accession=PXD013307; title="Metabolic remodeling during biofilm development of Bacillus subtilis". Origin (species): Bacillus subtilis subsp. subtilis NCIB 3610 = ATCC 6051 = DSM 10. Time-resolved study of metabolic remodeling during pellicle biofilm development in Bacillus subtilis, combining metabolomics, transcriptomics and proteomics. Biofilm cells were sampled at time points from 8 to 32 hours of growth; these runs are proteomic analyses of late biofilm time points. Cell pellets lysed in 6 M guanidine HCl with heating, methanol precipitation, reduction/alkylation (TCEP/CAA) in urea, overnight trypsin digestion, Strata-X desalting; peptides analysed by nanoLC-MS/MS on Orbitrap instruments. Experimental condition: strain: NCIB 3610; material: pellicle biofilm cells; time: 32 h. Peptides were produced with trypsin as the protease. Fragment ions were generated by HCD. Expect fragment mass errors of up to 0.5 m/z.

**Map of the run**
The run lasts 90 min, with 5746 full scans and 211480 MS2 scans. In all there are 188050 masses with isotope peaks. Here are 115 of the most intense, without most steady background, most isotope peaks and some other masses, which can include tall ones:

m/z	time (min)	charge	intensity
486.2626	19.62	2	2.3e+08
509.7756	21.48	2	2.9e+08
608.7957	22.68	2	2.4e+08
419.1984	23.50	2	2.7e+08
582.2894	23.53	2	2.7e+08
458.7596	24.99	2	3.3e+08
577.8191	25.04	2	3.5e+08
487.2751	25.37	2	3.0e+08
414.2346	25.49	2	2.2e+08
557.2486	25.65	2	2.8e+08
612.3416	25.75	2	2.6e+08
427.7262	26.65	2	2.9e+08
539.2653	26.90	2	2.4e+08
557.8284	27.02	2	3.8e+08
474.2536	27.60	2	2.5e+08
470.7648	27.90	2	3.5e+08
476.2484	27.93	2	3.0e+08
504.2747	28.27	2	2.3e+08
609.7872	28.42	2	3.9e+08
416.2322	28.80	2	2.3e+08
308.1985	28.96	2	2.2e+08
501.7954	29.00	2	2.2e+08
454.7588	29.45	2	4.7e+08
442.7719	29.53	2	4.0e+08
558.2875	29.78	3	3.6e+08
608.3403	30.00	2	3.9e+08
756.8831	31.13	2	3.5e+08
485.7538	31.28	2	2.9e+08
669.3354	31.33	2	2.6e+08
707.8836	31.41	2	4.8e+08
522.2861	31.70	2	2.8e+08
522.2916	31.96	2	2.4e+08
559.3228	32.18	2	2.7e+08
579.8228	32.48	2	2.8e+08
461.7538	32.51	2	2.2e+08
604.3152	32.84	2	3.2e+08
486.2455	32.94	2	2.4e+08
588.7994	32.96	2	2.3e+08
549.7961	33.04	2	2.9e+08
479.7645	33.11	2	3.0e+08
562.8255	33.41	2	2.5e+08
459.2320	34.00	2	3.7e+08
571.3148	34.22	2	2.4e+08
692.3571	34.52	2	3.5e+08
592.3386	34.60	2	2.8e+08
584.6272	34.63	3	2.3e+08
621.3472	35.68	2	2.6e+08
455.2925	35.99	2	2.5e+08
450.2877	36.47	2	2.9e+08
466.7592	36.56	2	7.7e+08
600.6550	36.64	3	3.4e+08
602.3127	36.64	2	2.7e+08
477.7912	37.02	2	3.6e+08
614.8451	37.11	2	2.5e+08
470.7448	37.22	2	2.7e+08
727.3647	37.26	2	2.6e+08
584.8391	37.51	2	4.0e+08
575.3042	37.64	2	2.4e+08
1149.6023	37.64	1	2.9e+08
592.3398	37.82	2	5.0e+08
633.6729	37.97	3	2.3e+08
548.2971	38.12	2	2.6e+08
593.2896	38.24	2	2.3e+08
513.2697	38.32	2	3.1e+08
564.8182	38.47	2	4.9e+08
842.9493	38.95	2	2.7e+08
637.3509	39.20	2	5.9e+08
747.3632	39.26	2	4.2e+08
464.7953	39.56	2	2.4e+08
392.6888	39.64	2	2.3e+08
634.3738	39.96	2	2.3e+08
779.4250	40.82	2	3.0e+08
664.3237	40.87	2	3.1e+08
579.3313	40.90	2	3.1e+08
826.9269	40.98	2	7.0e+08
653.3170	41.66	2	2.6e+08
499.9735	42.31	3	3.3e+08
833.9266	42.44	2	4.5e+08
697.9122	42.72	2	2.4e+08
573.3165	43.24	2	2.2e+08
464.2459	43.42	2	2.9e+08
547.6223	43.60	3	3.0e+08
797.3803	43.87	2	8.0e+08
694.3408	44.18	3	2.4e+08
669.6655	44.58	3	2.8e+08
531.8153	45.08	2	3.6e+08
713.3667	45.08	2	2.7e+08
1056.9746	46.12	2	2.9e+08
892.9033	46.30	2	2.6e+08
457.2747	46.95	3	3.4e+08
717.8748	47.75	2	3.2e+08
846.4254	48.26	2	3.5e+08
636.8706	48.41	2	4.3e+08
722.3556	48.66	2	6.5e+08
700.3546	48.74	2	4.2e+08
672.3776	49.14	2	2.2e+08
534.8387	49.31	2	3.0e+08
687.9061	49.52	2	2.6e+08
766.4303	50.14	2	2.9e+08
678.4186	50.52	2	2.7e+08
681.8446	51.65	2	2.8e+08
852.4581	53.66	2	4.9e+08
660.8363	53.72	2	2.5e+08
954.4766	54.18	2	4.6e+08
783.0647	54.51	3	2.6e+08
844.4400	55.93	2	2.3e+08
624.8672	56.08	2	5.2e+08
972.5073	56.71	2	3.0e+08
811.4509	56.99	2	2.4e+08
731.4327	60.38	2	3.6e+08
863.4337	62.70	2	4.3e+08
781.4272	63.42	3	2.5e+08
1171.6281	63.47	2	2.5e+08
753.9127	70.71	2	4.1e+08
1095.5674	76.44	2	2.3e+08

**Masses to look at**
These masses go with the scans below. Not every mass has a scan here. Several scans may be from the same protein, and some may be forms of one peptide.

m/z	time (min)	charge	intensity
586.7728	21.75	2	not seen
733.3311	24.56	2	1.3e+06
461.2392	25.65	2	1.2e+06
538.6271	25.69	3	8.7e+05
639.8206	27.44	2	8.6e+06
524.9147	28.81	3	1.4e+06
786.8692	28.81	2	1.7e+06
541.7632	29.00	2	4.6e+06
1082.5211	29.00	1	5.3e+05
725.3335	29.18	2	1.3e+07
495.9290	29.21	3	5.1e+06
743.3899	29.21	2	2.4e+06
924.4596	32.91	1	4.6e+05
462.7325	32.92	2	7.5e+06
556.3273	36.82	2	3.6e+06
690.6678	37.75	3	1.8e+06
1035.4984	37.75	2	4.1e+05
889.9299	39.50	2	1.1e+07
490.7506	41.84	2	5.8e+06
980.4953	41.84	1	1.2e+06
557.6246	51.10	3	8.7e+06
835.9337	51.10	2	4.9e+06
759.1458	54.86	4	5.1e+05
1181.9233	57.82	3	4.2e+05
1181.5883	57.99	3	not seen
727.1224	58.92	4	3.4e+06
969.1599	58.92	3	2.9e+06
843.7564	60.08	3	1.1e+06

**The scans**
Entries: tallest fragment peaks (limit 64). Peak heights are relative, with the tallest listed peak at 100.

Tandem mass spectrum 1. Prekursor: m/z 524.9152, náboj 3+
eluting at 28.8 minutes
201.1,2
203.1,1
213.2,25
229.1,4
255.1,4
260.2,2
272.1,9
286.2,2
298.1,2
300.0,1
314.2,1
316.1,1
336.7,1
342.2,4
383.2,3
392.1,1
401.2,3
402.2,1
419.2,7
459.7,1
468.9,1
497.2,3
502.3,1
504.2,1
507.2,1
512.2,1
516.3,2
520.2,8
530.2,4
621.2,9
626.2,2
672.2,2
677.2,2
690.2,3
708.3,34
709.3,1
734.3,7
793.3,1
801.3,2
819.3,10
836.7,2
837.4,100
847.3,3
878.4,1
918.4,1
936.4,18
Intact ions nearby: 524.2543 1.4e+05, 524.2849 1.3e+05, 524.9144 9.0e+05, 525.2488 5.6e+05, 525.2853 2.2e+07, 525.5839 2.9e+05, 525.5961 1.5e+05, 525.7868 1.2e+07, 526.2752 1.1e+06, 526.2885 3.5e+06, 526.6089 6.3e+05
Rank 1: REPNEQEWEDLK (high, 90%)
Assigned peaks:
* 690.2 = y5
* 819.3 = y6
* 286.2 = b2
* 383.2 = b3
* 497.2 = b4
* 801.3 = y6-H2O
* 401.2 = y6-H2O(2+)

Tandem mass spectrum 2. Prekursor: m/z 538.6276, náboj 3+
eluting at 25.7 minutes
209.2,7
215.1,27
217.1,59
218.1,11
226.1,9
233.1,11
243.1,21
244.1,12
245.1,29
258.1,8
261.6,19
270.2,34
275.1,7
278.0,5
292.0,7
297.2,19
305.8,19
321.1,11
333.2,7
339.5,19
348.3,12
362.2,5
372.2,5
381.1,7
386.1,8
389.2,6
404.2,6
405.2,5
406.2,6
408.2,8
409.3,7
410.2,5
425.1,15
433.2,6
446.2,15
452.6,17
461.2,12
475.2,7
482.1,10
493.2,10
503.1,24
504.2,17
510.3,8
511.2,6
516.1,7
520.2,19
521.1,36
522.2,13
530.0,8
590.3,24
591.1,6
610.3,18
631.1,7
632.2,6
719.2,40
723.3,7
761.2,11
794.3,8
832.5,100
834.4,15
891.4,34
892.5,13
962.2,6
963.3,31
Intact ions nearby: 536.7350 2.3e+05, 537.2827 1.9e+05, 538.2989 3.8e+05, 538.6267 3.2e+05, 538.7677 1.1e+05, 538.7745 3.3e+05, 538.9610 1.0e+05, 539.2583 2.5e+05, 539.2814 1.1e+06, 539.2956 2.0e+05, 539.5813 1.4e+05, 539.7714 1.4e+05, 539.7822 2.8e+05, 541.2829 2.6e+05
Rank 1: KSSVHAIPYQDQLK (high, 90%)
Assigned peaks:
* 631.1 = y5
* 794.3 = y6
* 891.4 = y7
* 446.2 = y7(2+)
* 270.2 = b5(2+)
* 610.3 = b6
* 305.8 = b6(2+)
* 723.3 = b7
* 362.2 = b7(2+)
* 521.1 = b5-H2O
* 275.1 = a3
* 503.1 = y4 or y8(2+)
* 522.2 = b5-H2O iso1
* 892.5 = y7 iso1

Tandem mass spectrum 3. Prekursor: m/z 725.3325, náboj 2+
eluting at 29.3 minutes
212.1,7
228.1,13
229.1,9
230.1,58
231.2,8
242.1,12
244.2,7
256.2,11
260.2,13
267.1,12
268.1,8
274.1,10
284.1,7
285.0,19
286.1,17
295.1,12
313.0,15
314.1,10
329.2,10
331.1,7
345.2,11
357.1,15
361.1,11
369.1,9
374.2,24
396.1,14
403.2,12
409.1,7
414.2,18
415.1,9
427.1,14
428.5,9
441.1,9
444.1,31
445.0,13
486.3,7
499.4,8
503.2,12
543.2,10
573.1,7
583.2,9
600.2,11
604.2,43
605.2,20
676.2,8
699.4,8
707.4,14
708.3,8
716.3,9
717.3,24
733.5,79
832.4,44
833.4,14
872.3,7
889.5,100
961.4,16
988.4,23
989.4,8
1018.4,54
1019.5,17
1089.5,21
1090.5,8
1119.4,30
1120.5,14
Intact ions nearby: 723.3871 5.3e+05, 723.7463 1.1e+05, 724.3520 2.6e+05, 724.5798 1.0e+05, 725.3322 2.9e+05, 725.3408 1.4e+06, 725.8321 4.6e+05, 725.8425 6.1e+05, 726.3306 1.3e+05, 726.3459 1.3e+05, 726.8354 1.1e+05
Rank 1: DNMTVGVGAGQMNR (very high, 99%)
Assigned peaks:
* 676.2 = y6
* 733.5 = y7
* 832.4 = y8
* 889.5 = y9
* 988.4 = y10
* 1089.5 = y11
* 230.1 = b2
* 361.1 = b3
* 717.3 = b7
* 403.2 = y3-NH3
* 872.3 = y9-NH3
* 212.1 = b2-H2O
* 444.1 = b4-H2O
* 543.2 = b5-H2O
* 600.2 = b6-H2O
* 699.4 = b7-H2O
* 833.4 = y8 iso1
* 989.4 = y10 iso1
* 1090.5 = y11 iso1

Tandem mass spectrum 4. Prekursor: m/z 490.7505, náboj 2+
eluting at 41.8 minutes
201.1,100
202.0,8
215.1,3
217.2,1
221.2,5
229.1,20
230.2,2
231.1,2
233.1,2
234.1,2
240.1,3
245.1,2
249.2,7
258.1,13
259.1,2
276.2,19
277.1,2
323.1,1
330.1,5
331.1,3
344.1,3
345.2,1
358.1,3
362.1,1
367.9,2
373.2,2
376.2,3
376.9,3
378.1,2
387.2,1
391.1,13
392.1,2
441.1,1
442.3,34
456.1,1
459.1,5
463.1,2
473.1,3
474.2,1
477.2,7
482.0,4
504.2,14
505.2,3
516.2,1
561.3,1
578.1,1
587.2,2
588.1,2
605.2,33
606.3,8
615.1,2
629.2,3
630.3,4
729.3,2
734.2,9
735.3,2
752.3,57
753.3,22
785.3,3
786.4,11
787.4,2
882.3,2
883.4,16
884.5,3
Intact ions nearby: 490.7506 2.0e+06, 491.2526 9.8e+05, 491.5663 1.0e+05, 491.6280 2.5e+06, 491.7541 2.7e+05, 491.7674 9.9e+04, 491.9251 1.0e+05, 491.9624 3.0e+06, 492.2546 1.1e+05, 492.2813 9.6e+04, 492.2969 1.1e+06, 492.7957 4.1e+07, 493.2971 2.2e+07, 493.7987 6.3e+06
Rank 1: DLFTLDEK (very high, 99%)
Assigned peaks:
* 276.2 = y2
* 391.1 = y3
* 504.2 = y4
* 605.2 = y5
* 752.3 = y6
* 229.1 = b2
* 376.2 = b3
* 477.2 = b4
* 258.1 = y2-H2O
* 734.2 = y6-H2O
* 358.1 = b3-H2O
* 459.1 = b4-H2O
* 201.1 = a2
* 392.1 = y3 iso1
* 505.2 = y4 iso1
* 606.3 = y5 iso1
* 753.3 = y6 iso1

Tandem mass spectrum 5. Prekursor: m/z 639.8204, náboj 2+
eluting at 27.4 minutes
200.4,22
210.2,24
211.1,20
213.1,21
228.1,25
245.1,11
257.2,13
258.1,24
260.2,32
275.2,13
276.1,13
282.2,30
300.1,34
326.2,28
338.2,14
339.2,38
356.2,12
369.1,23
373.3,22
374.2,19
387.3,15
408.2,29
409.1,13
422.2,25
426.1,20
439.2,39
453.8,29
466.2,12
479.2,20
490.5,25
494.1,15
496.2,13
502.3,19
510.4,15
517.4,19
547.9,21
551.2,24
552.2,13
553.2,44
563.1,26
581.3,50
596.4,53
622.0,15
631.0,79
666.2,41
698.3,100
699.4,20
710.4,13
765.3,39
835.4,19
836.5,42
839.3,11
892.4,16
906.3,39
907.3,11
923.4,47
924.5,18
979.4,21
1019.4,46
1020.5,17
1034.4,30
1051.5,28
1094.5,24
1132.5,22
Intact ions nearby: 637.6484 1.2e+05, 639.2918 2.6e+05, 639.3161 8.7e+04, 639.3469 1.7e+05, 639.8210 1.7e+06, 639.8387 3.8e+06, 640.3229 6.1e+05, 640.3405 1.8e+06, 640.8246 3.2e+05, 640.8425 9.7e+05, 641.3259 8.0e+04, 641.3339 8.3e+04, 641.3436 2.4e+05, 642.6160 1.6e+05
Rank 1: QVQSAVDEFQK (very high, 99%)
Assigned peaks:
* 275.2 = y2
* 422.2 = y3
* 551.2 = y4
* 666.2 = y5
* 765.3 = y6
* 836.5 = y7
* 923.4 = y8
* 1051.5 = y9
* 228.1 = b2
* 356.2 = b3
* 1132.5 = b10
* 257.2 = y2-H2O
* 258.1 = y2-NH3
* 210.2 = b2-H2O
* 338.2 = b3-H2O
* 339.2 = b3-NH3
* 426.1 = b4-NH3
* 496.2 = b5-H2O
* 839.3 = b8-H2O
* 631.0 = precursor-H2O(2+)
* 924.5 = y8 iso1

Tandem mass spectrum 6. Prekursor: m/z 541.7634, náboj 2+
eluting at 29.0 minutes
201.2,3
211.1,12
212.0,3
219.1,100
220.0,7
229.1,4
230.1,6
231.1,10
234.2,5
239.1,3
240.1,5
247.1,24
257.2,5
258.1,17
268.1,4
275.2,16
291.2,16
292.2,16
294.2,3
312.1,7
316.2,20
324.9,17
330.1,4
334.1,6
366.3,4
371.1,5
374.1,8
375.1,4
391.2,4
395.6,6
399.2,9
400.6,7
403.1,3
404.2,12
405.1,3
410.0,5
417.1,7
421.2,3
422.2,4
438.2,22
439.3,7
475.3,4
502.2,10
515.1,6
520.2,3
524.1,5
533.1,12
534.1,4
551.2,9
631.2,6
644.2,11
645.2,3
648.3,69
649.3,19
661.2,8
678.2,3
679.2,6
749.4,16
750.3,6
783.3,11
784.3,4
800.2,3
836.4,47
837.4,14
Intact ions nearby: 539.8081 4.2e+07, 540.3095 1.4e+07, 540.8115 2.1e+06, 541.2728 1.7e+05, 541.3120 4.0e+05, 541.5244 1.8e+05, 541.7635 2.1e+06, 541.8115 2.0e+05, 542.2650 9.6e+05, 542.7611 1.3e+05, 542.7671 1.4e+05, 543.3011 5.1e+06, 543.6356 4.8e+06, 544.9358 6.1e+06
Rank 1: DMSTPLYQK (very high, 99%)
Assigned peaks:
* 275.2 = y2
* 438.2 = y3
* 551.2 = y4
* 648.3 = y5
* 324.9 = y5(2+)
* 749.4 = y6
* 836.4 = y7
* 247.1 = b2
* 334.1 = b3
* 257.2 = y2-H2O
* 258.1 = y2-NH3
* 421.2 = y3-NH3
* 229.1 = b2-H2O
* 316.2 = b3-H2O
* 417.1 = b4-H2O
* 219.1 = a2
* 439.3 = y3 iso1
* 649.3 = y5 iso1
* 750.3 = y6 iso1
* 837.4 = y7 iso1

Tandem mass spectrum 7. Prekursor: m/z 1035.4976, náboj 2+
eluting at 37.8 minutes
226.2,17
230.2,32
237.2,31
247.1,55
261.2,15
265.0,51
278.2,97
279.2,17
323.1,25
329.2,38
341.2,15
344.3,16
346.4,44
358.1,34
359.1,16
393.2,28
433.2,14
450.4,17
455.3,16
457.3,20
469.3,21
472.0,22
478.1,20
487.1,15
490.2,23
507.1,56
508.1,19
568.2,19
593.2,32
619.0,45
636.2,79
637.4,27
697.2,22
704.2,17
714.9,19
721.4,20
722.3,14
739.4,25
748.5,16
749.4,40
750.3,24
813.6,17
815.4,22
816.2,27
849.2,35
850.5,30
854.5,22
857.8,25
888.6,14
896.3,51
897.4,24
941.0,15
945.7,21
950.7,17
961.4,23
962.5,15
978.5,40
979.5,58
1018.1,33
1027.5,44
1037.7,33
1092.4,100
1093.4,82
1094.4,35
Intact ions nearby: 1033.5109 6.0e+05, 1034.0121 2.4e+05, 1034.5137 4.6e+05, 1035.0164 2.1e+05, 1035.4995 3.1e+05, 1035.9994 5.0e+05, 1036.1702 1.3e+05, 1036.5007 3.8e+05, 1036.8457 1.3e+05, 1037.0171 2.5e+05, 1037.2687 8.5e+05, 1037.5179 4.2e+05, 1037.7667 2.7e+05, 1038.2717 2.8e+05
Rank 1: YTVNDKQEPVFLENDMK (very high, 99%)
Assigned peaks:
* 278.2 = y2
* 393.2 = y3
* 507.1 = y4
* 636.2 = y5
* 749.4 = y6
* 896.3 = y7
* 1092.4 = y9
* 739.4 = y12(2+)
* 265.0 = b2
* 478.1 = b4
* 593.2 = b5
* 721.4 = b6
* 978.5 = b8
* 490.2 = y4-NH3
* 247.1 = b2-H2O
* 704.2 = b6-NH3
* 961.4 = b8-NH3
* 508.1 = y4 iso1
* 637.4 = y5 iso1
* 750.3 = y6 iso1
* 897.4 = y7 iso1
* 962.5 = b8-NH3 iso1
* 1093.4 = y9 iso1

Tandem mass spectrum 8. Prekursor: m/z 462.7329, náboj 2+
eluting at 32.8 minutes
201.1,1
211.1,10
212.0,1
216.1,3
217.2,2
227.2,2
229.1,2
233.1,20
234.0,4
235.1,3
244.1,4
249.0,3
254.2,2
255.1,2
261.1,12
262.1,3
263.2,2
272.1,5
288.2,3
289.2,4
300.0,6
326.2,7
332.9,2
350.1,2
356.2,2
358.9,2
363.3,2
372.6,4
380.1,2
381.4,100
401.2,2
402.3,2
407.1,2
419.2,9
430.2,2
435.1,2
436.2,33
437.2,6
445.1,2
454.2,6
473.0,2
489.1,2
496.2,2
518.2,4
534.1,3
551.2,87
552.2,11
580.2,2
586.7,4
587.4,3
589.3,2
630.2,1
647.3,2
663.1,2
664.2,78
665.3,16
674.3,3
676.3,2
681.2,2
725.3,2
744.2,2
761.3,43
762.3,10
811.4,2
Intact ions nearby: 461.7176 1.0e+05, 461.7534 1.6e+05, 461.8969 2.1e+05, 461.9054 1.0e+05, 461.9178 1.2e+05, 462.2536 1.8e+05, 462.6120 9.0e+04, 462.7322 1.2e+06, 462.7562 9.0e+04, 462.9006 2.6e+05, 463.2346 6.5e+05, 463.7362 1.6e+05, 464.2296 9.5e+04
Rank 1: YPIDFNR (very high, 99%)
Assigned peaks:
* 289.2 = y2
* 436.2 = y3
* 551.2 = y4
* 664.2 = y5
* 761.3 = y6
* 381.4 = y6(2+)
* 261.1 = b2
* 272.1 = y2-NH3
* 419.2 = y3-NH3
* 534.1 = y4-NH3
* 647.3 = y5-NH3
* 356.2 = b3-H2O
* 233.1 = a2
* 437.2 = y3 iso1
* 552.2 = y4 iso1
* 665.3 = y5 iso1
* 762.3 = y6 iso1

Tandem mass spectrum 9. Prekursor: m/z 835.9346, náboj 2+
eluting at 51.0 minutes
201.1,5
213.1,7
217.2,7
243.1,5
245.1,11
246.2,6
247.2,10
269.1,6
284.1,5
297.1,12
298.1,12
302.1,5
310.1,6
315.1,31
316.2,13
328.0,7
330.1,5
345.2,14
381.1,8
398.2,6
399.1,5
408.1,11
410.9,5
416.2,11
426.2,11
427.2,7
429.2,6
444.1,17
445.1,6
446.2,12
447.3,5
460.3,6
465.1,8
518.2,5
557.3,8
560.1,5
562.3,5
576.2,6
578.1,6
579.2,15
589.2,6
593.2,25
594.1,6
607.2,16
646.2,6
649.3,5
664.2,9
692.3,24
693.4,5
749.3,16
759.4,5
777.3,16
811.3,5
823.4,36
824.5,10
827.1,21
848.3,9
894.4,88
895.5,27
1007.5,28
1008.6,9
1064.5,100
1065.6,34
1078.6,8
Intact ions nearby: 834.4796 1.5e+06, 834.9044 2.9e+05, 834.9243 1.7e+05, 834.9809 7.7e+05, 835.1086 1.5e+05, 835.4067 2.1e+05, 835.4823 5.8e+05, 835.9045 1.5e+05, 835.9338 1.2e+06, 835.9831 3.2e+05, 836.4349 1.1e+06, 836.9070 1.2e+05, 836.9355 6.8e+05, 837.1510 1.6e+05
Rank 1: KADEYGIAMVFTGIR (very high, 99%)
Assigned peaks:
* 345.2 = y3
* 446.2 = y4
* 593.2 = y5
* 692.3 = y6
* 823.4 = y7
* 894.4 = y8
* 1007.5 = y9
* 1064.5 = y10
* 315.1 = b3
* 444.1 = b4
* 607.2 = b5
* 664.2 = b6
* 777.3 = b7
* 848.3 = b8
* 1078.6 = b10
* 328.0 = y3-NH3
* 429.2 = y4-NH3
* 576.2 = y5-NH3
* 297.1 = b3-H2O
* 426.2 = b4-H2O
* 589.2 = b5-H2O
* 646.2 = b6-H2O
* 759.4 = b7-H2O
* 579.2 = a5
* 749.3 = a7 or b14(2+)
* 827.1 = precursor-H2O(2+)
* 445.1 = b4 iso1
* 594.1 = y5 iso1
* 693.4 = y6 iso1
* 824.5 = y7 iso1
* 895.5 = y8 iso1
* 1008.6 = y9 iso1
* 1065.6 = y10 iso1

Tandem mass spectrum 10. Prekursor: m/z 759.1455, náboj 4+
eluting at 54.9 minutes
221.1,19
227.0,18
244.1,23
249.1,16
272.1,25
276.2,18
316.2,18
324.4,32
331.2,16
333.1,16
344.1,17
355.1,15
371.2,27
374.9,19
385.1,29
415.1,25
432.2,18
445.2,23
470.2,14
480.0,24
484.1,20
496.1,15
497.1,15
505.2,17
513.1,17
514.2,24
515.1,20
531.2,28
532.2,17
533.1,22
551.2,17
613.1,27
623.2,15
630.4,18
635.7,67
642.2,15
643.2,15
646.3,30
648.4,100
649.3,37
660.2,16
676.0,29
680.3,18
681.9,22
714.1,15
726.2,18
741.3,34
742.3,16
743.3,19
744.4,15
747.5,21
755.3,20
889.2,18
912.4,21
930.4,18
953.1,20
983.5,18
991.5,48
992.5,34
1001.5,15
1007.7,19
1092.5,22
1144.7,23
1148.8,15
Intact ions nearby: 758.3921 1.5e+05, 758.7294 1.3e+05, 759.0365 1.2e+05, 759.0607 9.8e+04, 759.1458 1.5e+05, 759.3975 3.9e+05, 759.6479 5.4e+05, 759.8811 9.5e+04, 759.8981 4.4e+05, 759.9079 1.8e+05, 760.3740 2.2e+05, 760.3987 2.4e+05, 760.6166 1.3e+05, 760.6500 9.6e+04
Rank 1: KTFKPGTEIQDMIWHETPFVPAFSVK (very high, 99%)
Assigned peaks:
* 333.1 = y3
* 480.0 = y4
* 551.2 = y5
* 276.2 = y5(2+)
* 648.4 = y6
* 747.5 = y7
* 991.5 = y9
* 1092.5 = y10
* 635.7 = y16(3+)
* 505.2 = b4
* 889.2 = b8
* 445.2 = b8(2+)
* 743.3 = b7-NH3
* 649.3 = y6 iso1
* 992.5 = y9 iso1

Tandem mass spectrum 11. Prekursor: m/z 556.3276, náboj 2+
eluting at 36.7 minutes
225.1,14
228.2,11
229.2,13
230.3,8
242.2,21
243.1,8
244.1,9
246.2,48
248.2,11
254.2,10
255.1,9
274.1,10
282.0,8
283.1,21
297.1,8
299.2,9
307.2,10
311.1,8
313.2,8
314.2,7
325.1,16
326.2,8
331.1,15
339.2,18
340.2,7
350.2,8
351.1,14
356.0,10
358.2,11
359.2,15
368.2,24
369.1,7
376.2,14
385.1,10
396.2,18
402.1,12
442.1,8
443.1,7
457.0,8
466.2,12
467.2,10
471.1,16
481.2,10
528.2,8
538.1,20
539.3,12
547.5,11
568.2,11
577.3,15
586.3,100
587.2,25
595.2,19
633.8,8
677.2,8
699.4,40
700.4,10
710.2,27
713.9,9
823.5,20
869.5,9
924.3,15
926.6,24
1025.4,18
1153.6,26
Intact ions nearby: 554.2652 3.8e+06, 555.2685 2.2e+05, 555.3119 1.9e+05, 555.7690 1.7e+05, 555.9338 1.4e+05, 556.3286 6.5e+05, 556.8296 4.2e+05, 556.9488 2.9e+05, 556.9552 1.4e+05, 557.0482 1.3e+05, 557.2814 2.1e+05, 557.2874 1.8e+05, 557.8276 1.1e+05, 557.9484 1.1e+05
Rank 1: ANGGLLPIQTK (very high, 99%)
Assigned peaks:
* 248.2 = y2
* 376.2 = y3
* 586.3 = y5
* 699.4 = y6
* 350.2 = y6(2+)
* 869.5 = y8
* 926.6 = y9
* 358.2 = y3-H2O
* 359.2 = y3-NH3
* 225.1 = b3-H2O
* 282.0 = b4-H2O
* 283.1 = b4-NH3
* 396.2 = b5-NH3
* 547.5 = precursor-H2O(2+)
* 587.2 = y5 iso1
* 700.4 = y6 iso1

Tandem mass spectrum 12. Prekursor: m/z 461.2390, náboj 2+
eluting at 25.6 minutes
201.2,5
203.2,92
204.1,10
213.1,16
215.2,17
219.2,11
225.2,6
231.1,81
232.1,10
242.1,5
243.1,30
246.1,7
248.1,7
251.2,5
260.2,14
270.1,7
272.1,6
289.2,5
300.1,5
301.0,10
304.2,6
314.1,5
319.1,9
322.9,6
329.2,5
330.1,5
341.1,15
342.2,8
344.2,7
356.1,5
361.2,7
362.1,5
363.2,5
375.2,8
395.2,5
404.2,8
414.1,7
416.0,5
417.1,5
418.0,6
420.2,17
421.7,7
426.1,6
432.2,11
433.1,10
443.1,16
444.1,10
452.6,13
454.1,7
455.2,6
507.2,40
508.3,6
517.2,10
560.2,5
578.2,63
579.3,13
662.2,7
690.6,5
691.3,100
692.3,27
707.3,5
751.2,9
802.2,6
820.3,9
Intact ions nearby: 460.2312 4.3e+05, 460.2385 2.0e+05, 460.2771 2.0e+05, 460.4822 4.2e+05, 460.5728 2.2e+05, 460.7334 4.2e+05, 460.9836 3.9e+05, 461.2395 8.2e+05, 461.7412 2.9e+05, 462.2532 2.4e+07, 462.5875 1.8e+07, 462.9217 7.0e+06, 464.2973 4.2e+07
Rank 1: TELASC(+57.02)LK (very high, 99%)
Assigned peaks:
* 260.2 = y2
* 420.2 = y3
* 507.2 = y4
* 578.2 = y5
* 691.3 = y6
* 820.3 = y7
* 231.1 = b2
* 344.2 = b3
* 662.2 = b6
* 242.1 = y2-H2O
* 243.1 = y2-NH3
* 560.2 = y5-H2O
* 213.1 = b2-H2O
* 203.2 = a2
* 508.3 = y4 iso1
* 579.3 = y5 iso1
* 692.3 = y6 iso1

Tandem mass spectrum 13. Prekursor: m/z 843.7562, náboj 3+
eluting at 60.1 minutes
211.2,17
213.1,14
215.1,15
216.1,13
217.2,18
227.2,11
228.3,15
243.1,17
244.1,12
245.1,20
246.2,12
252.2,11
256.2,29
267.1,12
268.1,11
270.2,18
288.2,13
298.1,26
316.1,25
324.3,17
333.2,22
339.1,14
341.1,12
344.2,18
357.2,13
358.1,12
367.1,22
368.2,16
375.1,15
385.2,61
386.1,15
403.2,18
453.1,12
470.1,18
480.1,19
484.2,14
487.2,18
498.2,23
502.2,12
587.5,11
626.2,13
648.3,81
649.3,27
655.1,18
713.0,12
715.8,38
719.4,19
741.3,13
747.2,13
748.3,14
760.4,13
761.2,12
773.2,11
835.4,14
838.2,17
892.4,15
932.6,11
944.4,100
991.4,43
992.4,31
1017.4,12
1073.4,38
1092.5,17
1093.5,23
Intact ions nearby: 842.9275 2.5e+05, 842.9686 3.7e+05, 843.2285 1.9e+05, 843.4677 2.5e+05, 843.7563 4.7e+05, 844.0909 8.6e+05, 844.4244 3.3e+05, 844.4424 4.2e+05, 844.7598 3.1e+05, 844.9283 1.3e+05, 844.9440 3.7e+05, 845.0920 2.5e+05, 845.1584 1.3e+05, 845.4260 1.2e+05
Relative to scan 10, this peptide measures about 504.31 Da lighter. Shared peaks include scan 10's y3, y6, y7, y9 and y10. Moved by the same mass: scan 10's b8 to 385.2 (b4 here).
Rank 1: PGTEIQDMIWHETPFVPAFSVK (very high, 99%)
Assigned peaks:
* 333.2 = y3
* 648.3 = y6
* 747.2 = y7
* 991.4 = y9
* 1092.5 = y10
* 1073.4 = y18(2+)
* 715.8 = y18(3+)
* 256.2 = b3
* 385.2 = b4
* 498.2 = b5
* 626.2 = b6
* 741.3 = b7
* 719.4 = b12(2+)
* 367.1 = b4-H2O
* 480.1 = y4 or b5-H2O
* 386.1 = b4 iso1
* 649.3 = y6 iso1
* 992.4 = y9 iso1

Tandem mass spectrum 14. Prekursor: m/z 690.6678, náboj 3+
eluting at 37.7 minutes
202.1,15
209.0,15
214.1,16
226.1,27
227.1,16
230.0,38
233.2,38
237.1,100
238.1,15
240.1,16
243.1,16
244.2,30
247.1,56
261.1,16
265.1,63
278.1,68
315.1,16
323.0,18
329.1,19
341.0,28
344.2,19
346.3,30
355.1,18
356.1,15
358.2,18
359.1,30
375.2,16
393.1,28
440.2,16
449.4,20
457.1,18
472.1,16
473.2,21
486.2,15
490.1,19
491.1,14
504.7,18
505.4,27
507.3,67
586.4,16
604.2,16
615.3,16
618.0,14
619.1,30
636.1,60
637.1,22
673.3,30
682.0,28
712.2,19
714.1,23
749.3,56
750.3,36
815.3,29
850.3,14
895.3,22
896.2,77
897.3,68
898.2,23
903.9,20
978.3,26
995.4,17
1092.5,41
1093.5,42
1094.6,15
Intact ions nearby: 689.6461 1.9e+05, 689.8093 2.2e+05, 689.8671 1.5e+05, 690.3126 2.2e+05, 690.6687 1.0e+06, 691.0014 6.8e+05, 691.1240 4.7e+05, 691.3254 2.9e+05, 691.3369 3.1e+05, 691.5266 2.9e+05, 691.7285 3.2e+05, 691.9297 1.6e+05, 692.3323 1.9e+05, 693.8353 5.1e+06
Same neutral mass as scan 7, at another charge and at about the same time. The peaks in common include scan 7's b2, y2, y3, y4, y5, y6 and y9.
Rank 1: YTVNDKQEPVFLENDMK (very high, 99%)
Assigned peaks:
* 278.1 = y2
* 393.1 = y3
* 507.3 = y4
* 636.1 = y5
* 749.3 = y6
* 995.4 = y8
* 1092.5 = y9
* 903.9 = y15(2+)
* 265.1 = b2
* 247.1 = b2-H2O
* 237.1 = a2
* 375.2 = y6(2+) or y3-H2O
* 490.1 = y4-NH3 or b8(2+)
* 637.1 = y5 iso1

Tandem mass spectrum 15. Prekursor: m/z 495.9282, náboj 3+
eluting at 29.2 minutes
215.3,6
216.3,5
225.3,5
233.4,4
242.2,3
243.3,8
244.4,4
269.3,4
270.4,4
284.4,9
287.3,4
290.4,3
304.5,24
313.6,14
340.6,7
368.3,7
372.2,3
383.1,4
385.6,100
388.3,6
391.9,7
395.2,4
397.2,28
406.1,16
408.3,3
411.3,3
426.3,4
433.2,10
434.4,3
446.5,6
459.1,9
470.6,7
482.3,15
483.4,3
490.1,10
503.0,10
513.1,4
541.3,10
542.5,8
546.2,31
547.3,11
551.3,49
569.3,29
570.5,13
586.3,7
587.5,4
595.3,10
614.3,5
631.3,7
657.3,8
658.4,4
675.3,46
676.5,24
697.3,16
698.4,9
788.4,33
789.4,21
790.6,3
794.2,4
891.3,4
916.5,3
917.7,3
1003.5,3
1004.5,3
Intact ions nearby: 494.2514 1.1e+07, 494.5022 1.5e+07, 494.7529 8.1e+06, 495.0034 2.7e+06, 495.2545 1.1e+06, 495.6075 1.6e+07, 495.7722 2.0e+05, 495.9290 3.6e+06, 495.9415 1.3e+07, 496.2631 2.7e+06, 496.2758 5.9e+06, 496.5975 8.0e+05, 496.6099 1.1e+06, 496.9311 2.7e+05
Against scan 2, this peptide measures about 128.10 Da lighter. Recurring here: scan 2's y5 and y7. Shifted by that mass: scan 2's b6 to 482.3 (b5 here), b7 to 595.3 (b6 here).
Rank 1: SSVHAIPYQDQLK (high, 90%)
Assigned peaks:
* 388.3 = y3
* 631.3 = y5
* 891.3 = y7
* 503.0 = y8(2+)
* 411.3 = b4
* 482.3 = b5
* 595.3 = b6
* 243.3 = y2-NH3 or y4-H2O(2+)
* 490.1 = precursor-H2O(3+)
* 483.4 = b5 iso1

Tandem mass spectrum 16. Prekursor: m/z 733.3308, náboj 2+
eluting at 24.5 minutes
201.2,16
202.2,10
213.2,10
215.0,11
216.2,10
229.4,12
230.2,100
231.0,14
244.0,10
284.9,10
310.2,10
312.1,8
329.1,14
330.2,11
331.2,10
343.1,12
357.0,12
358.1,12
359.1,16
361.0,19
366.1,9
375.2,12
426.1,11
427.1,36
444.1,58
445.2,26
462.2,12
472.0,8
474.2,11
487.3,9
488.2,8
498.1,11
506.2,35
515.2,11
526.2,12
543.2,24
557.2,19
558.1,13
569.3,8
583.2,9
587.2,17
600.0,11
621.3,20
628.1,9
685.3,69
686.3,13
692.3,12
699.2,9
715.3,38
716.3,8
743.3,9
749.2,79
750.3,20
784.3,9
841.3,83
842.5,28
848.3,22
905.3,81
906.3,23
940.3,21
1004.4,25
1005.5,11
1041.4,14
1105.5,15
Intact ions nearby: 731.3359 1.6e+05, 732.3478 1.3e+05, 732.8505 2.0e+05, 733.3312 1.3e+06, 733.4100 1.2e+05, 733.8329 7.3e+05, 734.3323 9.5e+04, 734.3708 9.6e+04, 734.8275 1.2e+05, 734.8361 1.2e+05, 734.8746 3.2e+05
Against scan 3, the neutral mass is about 16.00 Da heavier. Recurring here: that scan's b2 and b3. Moved by the same mass: scan 3's y6 to 692.3, y7 to 749.2, y8 to 848.3, y9 to 905.3, y10 to 1004.4.
Rank 1: DNMTVGVGAGQM(+15.99)NR (very high, 99%)
Assigned peaks:
* 621.3 = y5
* 692.3 = y6
* 749.2 = y7
* 375.2 = y7(2+)
* 848.3 = y8
* 905.3 = y9
* 1004.4 = y10
* 1105.5 = y11
* 230.2 = b2
* 361.0 = b3
* 462.2 = b4
* 343.1 = b3-H2O
* 444.1 = b4-H2O
* 543.2 = b5-H2O
* 600.0 = b6-H2O
* 699.2 = b7-H2O
* 750.3 = y7 iso1
* 906.3 = y9 iso1
* 1005.5 = y10 iso1

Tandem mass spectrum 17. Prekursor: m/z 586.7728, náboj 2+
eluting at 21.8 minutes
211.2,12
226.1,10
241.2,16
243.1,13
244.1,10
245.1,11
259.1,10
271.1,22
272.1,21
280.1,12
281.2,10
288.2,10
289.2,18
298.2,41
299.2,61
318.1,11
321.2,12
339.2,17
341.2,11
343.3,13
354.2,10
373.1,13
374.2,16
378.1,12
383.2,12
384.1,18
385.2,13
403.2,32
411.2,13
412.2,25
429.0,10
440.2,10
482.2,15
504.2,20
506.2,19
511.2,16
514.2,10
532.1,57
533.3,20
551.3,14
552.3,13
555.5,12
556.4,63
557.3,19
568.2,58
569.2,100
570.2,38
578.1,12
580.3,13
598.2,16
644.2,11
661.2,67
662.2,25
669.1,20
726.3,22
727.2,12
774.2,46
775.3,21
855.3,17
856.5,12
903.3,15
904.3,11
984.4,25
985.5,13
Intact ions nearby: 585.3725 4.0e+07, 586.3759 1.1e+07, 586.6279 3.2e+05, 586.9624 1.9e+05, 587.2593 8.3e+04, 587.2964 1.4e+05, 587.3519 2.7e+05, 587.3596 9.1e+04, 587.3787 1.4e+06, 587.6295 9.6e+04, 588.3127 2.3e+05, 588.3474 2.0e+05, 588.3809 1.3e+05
Rank 1: (-17.03)-QEHQYPPYK (high, 90%)
Assigned peaks:
* 504.2 = y4
* 241.2 = b2
* 378.1 = b3
* 506.2 = b4
* 669.1 = b5

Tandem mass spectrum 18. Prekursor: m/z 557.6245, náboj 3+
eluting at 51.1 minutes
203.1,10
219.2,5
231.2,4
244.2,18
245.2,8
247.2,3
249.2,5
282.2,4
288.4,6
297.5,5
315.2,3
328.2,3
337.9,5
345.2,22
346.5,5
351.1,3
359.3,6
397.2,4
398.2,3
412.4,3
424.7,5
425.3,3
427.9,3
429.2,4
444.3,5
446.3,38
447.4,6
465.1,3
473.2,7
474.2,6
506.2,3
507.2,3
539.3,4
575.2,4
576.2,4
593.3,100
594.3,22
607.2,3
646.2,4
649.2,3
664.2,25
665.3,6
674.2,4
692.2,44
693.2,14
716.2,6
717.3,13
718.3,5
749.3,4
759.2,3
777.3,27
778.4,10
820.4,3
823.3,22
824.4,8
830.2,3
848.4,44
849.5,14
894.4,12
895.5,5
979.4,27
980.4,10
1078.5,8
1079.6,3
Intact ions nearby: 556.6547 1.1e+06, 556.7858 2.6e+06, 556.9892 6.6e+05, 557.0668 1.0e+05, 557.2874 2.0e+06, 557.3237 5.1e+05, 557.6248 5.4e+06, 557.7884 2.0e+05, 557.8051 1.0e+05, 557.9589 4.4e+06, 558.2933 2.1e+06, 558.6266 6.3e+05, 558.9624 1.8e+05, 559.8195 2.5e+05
Same neutral mass as scan 9, in a different charge state and at about the same time. Recurring here: that scan's b7, b8, b10, y3, y4, y5, y7 and y8.
Rank 1: KADEYGIAMVFTGIR (very high, 99%)
Assigned peaks:
* 345.2 = y3
* 446.3 = y4
* 593.3 = y5
* 823.3 = y7
* 412.4 = y7(2+)
* 894.4 = y8
* 315.2 = b3
* 444.3 = b4
* 607.2 = b5
* 664.2 = b6
* 777.3 = b7
* 848.4 = b8
* 424.7 = b8(2+)
* 979.4 = b9
* 1078.5 = b10
* 429.2 = y4-NH3
* 646.2 = b6-H2O
* 692.2 = b13(2+) or y6
* 447.4 = y4 iso1
* 594.3 = y5 iso1
* 665.3 = b6 iso1
* 778.4 = b7 iso1
* 824.4 = y7 iso1
* 849.5 = b8 iso1
* 895.5 = y8 iso1
* 980.4 = b9 iso1
* 1079.6 = b10 iso1

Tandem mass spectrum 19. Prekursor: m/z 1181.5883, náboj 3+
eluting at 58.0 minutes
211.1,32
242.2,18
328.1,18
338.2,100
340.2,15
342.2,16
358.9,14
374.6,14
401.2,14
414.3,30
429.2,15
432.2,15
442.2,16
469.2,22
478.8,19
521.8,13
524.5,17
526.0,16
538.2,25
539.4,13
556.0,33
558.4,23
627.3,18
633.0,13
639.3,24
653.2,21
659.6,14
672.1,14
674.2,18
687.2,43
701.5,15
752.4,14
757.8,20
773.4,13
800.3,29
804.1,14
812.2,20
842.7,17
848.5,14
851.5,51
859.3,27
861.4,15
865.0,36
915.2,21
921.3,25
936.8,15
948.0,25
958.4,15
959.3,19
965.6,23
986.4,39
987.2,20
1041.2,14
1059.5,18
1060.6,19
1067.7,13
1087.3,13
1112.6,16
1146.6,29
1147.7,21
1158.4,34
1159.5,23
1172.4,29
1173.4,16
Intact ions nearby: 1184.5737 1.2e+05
Rank 1: KLGDGSSLTVTSPISGNSLPLMIDGDGEIYADYR selected as M+1 (high, 90%)
Assigned peaks:
* 338.2 = y2
* 687.2 = y5
* 800.3 = y6
* 986.4 = y8
* 1158.4 = y10
* 242.2 = b2
* 414.3 = b4
* 558.4 = b6
* 859.3 = b9
* 958.4 = b10
* 1059.5 = b11
* 1146.6 = b12
* 851.5 = b18(2+)
* 627.3 = b7-H2O
* 987.2 = y8 iso1
* 1147.7 = b12 iso1
* 1159.5 = y10 iso1

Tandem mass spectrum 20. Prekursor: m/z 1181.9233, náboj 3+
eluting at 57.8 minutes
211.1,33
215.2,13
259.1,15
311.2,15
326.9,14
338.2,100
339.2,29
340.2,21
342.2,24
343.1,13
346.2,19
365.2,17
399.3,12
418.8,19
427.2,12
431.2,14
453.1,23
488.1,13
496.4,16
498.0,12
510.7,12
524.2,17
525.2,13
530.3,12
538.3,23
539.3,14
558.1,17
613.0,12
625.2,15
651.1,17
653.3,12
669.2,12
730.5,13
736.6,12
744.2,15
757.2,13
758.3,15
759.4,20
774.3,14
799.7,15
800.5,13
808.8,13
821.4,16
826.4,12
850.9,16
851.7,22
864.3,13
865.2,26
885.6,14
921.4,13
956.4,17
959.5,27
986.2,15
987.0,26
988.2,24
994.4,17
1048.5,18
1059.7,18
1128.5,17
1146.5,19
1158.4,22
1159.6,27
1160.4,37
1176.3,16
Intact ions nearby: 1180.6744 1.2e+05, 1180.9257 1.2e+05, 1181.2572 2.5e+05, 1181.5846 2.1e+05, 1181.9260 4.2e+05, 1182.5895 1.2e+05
Rank 1: KLGDGSSLTVTSPISGNSLPLMIDGDGEIYADYR selected as M+2 (high, 90%)
Assigned peaks:
* 338.2 = y2
* 453.1 = y3
* 524.2 = y4
* 1158.4 = y10
* 759.4 = y13(2+)
* 558.1 = b6
* 758.3 = b8
* 1059.7 = b11
* 1146.5 = b12
* 851.7 = b18(2+)
* 669.2 = y5-H2O
* 1128.5 = b12-H2O
* 530.3 = b11(2+) or a6

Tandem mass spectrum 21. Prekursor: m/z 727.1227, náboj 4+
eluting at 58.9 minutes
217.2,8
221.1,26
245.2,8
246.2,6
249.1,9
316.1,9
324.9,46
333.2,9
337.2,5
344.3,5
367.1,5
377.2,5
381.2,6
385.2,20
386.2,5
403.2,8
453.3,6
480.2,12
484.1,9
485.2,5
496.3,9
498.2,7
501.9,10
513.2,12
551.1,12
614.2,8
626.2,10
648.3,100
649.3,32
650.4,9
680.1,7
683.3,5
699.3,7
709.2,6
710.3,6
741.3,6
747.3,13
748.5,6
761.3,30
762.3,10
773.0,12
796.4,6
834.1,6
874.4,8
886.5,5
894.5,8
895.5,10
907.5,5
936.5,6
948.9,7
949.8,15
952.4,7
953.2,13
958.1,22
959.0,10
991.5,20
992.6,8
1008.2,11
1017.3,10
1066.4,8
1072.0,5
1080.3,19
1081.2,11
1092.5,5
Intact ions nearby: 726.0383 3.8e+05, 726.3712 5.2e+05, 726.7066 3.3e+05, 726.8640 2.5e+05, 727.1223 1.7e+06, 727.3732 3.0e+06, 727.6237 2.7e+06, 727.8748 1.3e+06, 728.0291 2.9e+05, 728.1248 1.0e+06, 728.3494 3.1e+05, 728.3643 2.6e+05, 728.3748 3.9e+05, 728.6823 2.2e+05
Against scan 10, the neutral mass is about 128.09 Da lighter. The peaks in common include that scan's y3, y4, y6, y7, y9 and y10. Moved by the same mass, divided by the ion's charge: scan 10's b4 to 377.2 (b3 here), b8 to 761.3 (b7 here), b8(2+) to 381.2 (b7(2+) here).
Rank 1: TFKPGTEIQDMIWHETPFVPAFSVK (very high, 99%)
Assigned peaks:
* 333.2 = y3
* 480.2 = y4
* 648.3 = y6
* 324.9 = y6(2+)
* 747.3 = y7
* 894.5 = y8
* 991.5 = y9
* 496.3 = y9(2+)
* 1092.5 = y10
* 773.0 = y13(2+)
* 952.4 = y16(2+)
* 249.1 = b2
* 377.2 = b3
* 761.3 = b7
* 381.2 = b7(2+)
* 874.4 = b8
* 501.9 = b9(2+)
* 907.5 = b15(2+)
* 958.1 = b16(2+)
* 1080.3 = b18(2+)
* 316.1 = y3-NH3
* 513.2 = b5-H2O
* 614.2 = b6-H2O
* 948.9 = b16-H2O(2+)
* 221.1 = a2
* 649.3 = y6 iso1
* 762.3 = b7 iso1
* 992.6 = y9 iso1

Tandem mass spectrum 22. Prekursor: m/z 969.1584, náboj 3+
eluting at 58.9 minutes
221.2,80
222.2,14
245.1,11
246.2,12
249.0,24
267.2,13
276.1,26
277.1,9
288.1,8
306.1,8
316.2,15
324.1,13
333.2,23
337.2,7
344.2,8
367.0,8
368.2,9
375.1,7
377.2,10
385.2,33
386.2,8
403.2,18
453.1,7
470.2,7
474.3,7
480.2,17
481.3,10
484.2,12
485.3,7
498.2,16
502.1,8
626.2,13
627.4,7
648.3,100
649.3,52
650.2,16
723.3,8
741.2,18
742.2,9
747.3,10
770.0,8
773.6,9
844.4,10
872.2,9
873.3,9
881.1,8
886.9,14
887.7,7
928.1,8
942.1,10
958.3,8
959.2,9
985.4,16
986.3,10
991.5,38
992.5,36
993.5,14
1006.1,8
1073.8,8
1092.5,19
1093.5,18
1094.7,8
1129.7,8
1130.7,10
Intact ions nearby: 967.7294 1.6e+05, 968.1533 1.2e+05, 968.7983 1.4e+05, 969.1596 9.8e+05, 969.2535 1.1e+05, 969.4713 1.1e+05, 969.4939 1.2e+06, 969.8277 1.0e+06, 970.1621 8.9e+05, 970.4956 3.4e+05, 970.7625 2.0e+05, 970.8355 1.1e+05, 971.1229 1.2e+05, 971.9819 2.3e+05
The same neutral mass as scan 21, at another charge and at about the same time. Shared peaks include scan 21's b2, b3, y3, y4, y6, y7, y9 and y10.
Rank 1: TFKPGTEIQDMIWHETPFVPAFSVK (very high, 99%)
Assigned peaks:
* 246.2 = y2
* 333.2 = y3
* 480.2 = y4
* 276.1 = y5(2+)
* 648.3 = y6
* 747.3 = y7
* 991.5 = y9
* 1092.5 = y10
* 249.0 = b2
* 377.2 = b3
* 474.3 = b4
* 1129.7 = b19(2+)
* 985.4 = b9-NH3
* 221.2 = a2
* 649.3 = y6 iso1
* 986.3 = b9-NH3 iso1

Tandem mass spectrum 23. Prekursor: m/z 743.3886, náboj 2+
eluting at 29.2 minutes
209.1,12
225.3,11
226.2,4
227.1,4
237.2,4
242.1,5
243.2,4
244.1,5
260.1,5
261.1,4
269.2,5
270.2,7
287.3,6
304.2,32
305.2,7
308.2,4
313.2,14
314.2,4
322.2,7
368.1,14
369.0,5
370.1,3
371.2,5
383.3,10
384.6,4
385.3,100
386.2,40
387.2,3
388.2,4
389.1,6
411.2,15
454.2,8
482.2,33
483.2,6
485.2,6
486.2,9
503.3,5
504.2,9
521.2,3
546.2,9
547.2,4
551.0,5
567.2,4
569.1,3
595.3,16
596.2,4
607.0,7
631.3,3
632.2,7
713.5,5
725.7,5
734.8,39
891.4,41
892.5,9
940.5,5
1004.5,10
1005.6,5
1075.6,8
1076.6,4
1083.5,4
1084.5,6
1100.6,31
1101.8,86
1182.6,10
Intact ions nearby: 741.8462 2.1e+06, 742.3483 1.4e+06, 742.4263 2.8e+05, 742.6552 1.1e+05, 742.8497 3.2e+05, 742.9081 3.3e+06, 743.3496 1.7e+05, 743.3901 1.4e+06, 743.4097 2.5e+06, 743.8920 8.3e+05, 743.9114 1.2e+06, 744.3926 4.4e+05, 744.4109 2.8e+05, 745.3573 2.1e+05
Same neutral mass as scan 15, at another charge and at about the same time. Recurring here: scan 15's b4, b5, b6, y3, y5 and y7.
Rank 1: SSVHAIPYQDQLK (very high, 99%)
Assigned peaks:
* 260.1 = y2
* 388.2 = y3
* 503.3 = y4
* 631.3 = y5
* 891.4 = y7
* 1004.5 = y8
* 1075.6 = y9
* 607.0 = y10(2+)
* 411.2 = b4
* 482.2 = b5
* 595.3 = b6
* 242.1 = y2-H2O
* 371.2 = y3-NH3
* 485.2 = y4-H2O
* 486.2 = y4-NH3
* 383.3 = a4
* 454.2 = a5
* 734.8 = precursor-H2O(2+)
* 483.2 = b5 iso1
* 596.2 = b6 iso1
* 892.5 = y7 iso1
* 1005.6 = y8 iso1
* 1076.6 = y9 iso1

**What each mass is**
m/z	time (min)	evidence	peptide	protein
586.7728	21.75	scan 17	(-17.03)-QEHQYPPYK	yphF
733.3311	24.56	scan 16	DNMTVGVGAGQM(+15.99)NR	purH
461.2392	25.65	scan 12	TELASC(+57.02)LK	yphF
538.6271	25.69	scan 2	KSSVHAIPYQDQLK	yphF
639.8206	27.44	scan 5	QVQSAVDEFQK	yphF
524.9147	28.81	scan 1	REPNEQEWEDLK	purH
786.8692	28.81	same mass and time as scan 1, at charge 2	REPNEQEWEDLK	purH
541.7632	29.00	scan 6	DMSTPLYQK	yphF
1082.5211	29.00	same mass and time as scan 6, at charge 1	DMSTPLYQK	yphF
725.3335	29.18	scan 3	DNMTVGVGAGQMNR	purH
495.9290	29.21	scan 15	SSVHAIPYQDQLK	yphF
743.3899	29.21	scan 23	SSVHAIPYQDQLK	yphF
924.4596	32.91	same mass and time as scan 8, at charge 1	YPIDFNR	yphF
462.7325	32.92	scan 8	YPIDFNR	yphF
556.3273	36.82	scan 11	ANGGLLPIQTK	yphF
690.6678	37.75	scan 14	YTVNDKQEPVFLENDMK	yphF
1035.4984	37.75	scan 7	YTVNDKQEPVFLENDMK	yphF
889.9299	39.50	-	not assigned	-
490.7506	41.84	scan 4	DLFTLDEK	yphF
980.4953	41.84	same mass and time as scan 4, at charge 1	DLFTLDEK	yphF
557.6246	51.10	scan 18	KADEYGIAMVFTGIR	purH
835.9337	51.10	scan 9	KADEYGIAMVFTGIR	purH
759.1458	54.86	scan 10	KTFKPGTEIQDMIWHETPFVPAFSVK	yphF
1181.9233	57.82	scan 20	KLGDGSSLTVTSPISGNSLPLMIDGDGEIYADYR selected as M+2	yphF
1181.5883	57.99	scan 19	KLGDGSSLTVTSPISGNSLPLMIDGDGEIYADYR selected as M+1	yphF
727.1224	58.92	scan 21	TFKPGTEIQDMIWHETPFVPAFSVK	yphF
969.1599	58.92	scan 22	TFKPGTEIQDMIWHETPFVPAFSVK	yphF
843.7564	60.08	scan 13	PGTEIQDMIWHETPFVPAFSVK	yphF

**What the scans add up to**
- Scans 1, 3, 9, 16 and 18: 3 peptides of Bifunctional purine biosynthesis protein PurH (purH, P12048). These scans cover residues 393-404, 423-436 and 494-508 of its 512 residues.
- Scans 2, 4, 5, 6, 7, 8, 10, 11, 12, 13, 14, 15, 17, 19, 20, 21, 22 and 23: 14 peptides of Uncharacterized protein YphF (yphF, P39911). These scans cover residues 26-77, 133-141, 147-196 and 200-242 of its 244 residues.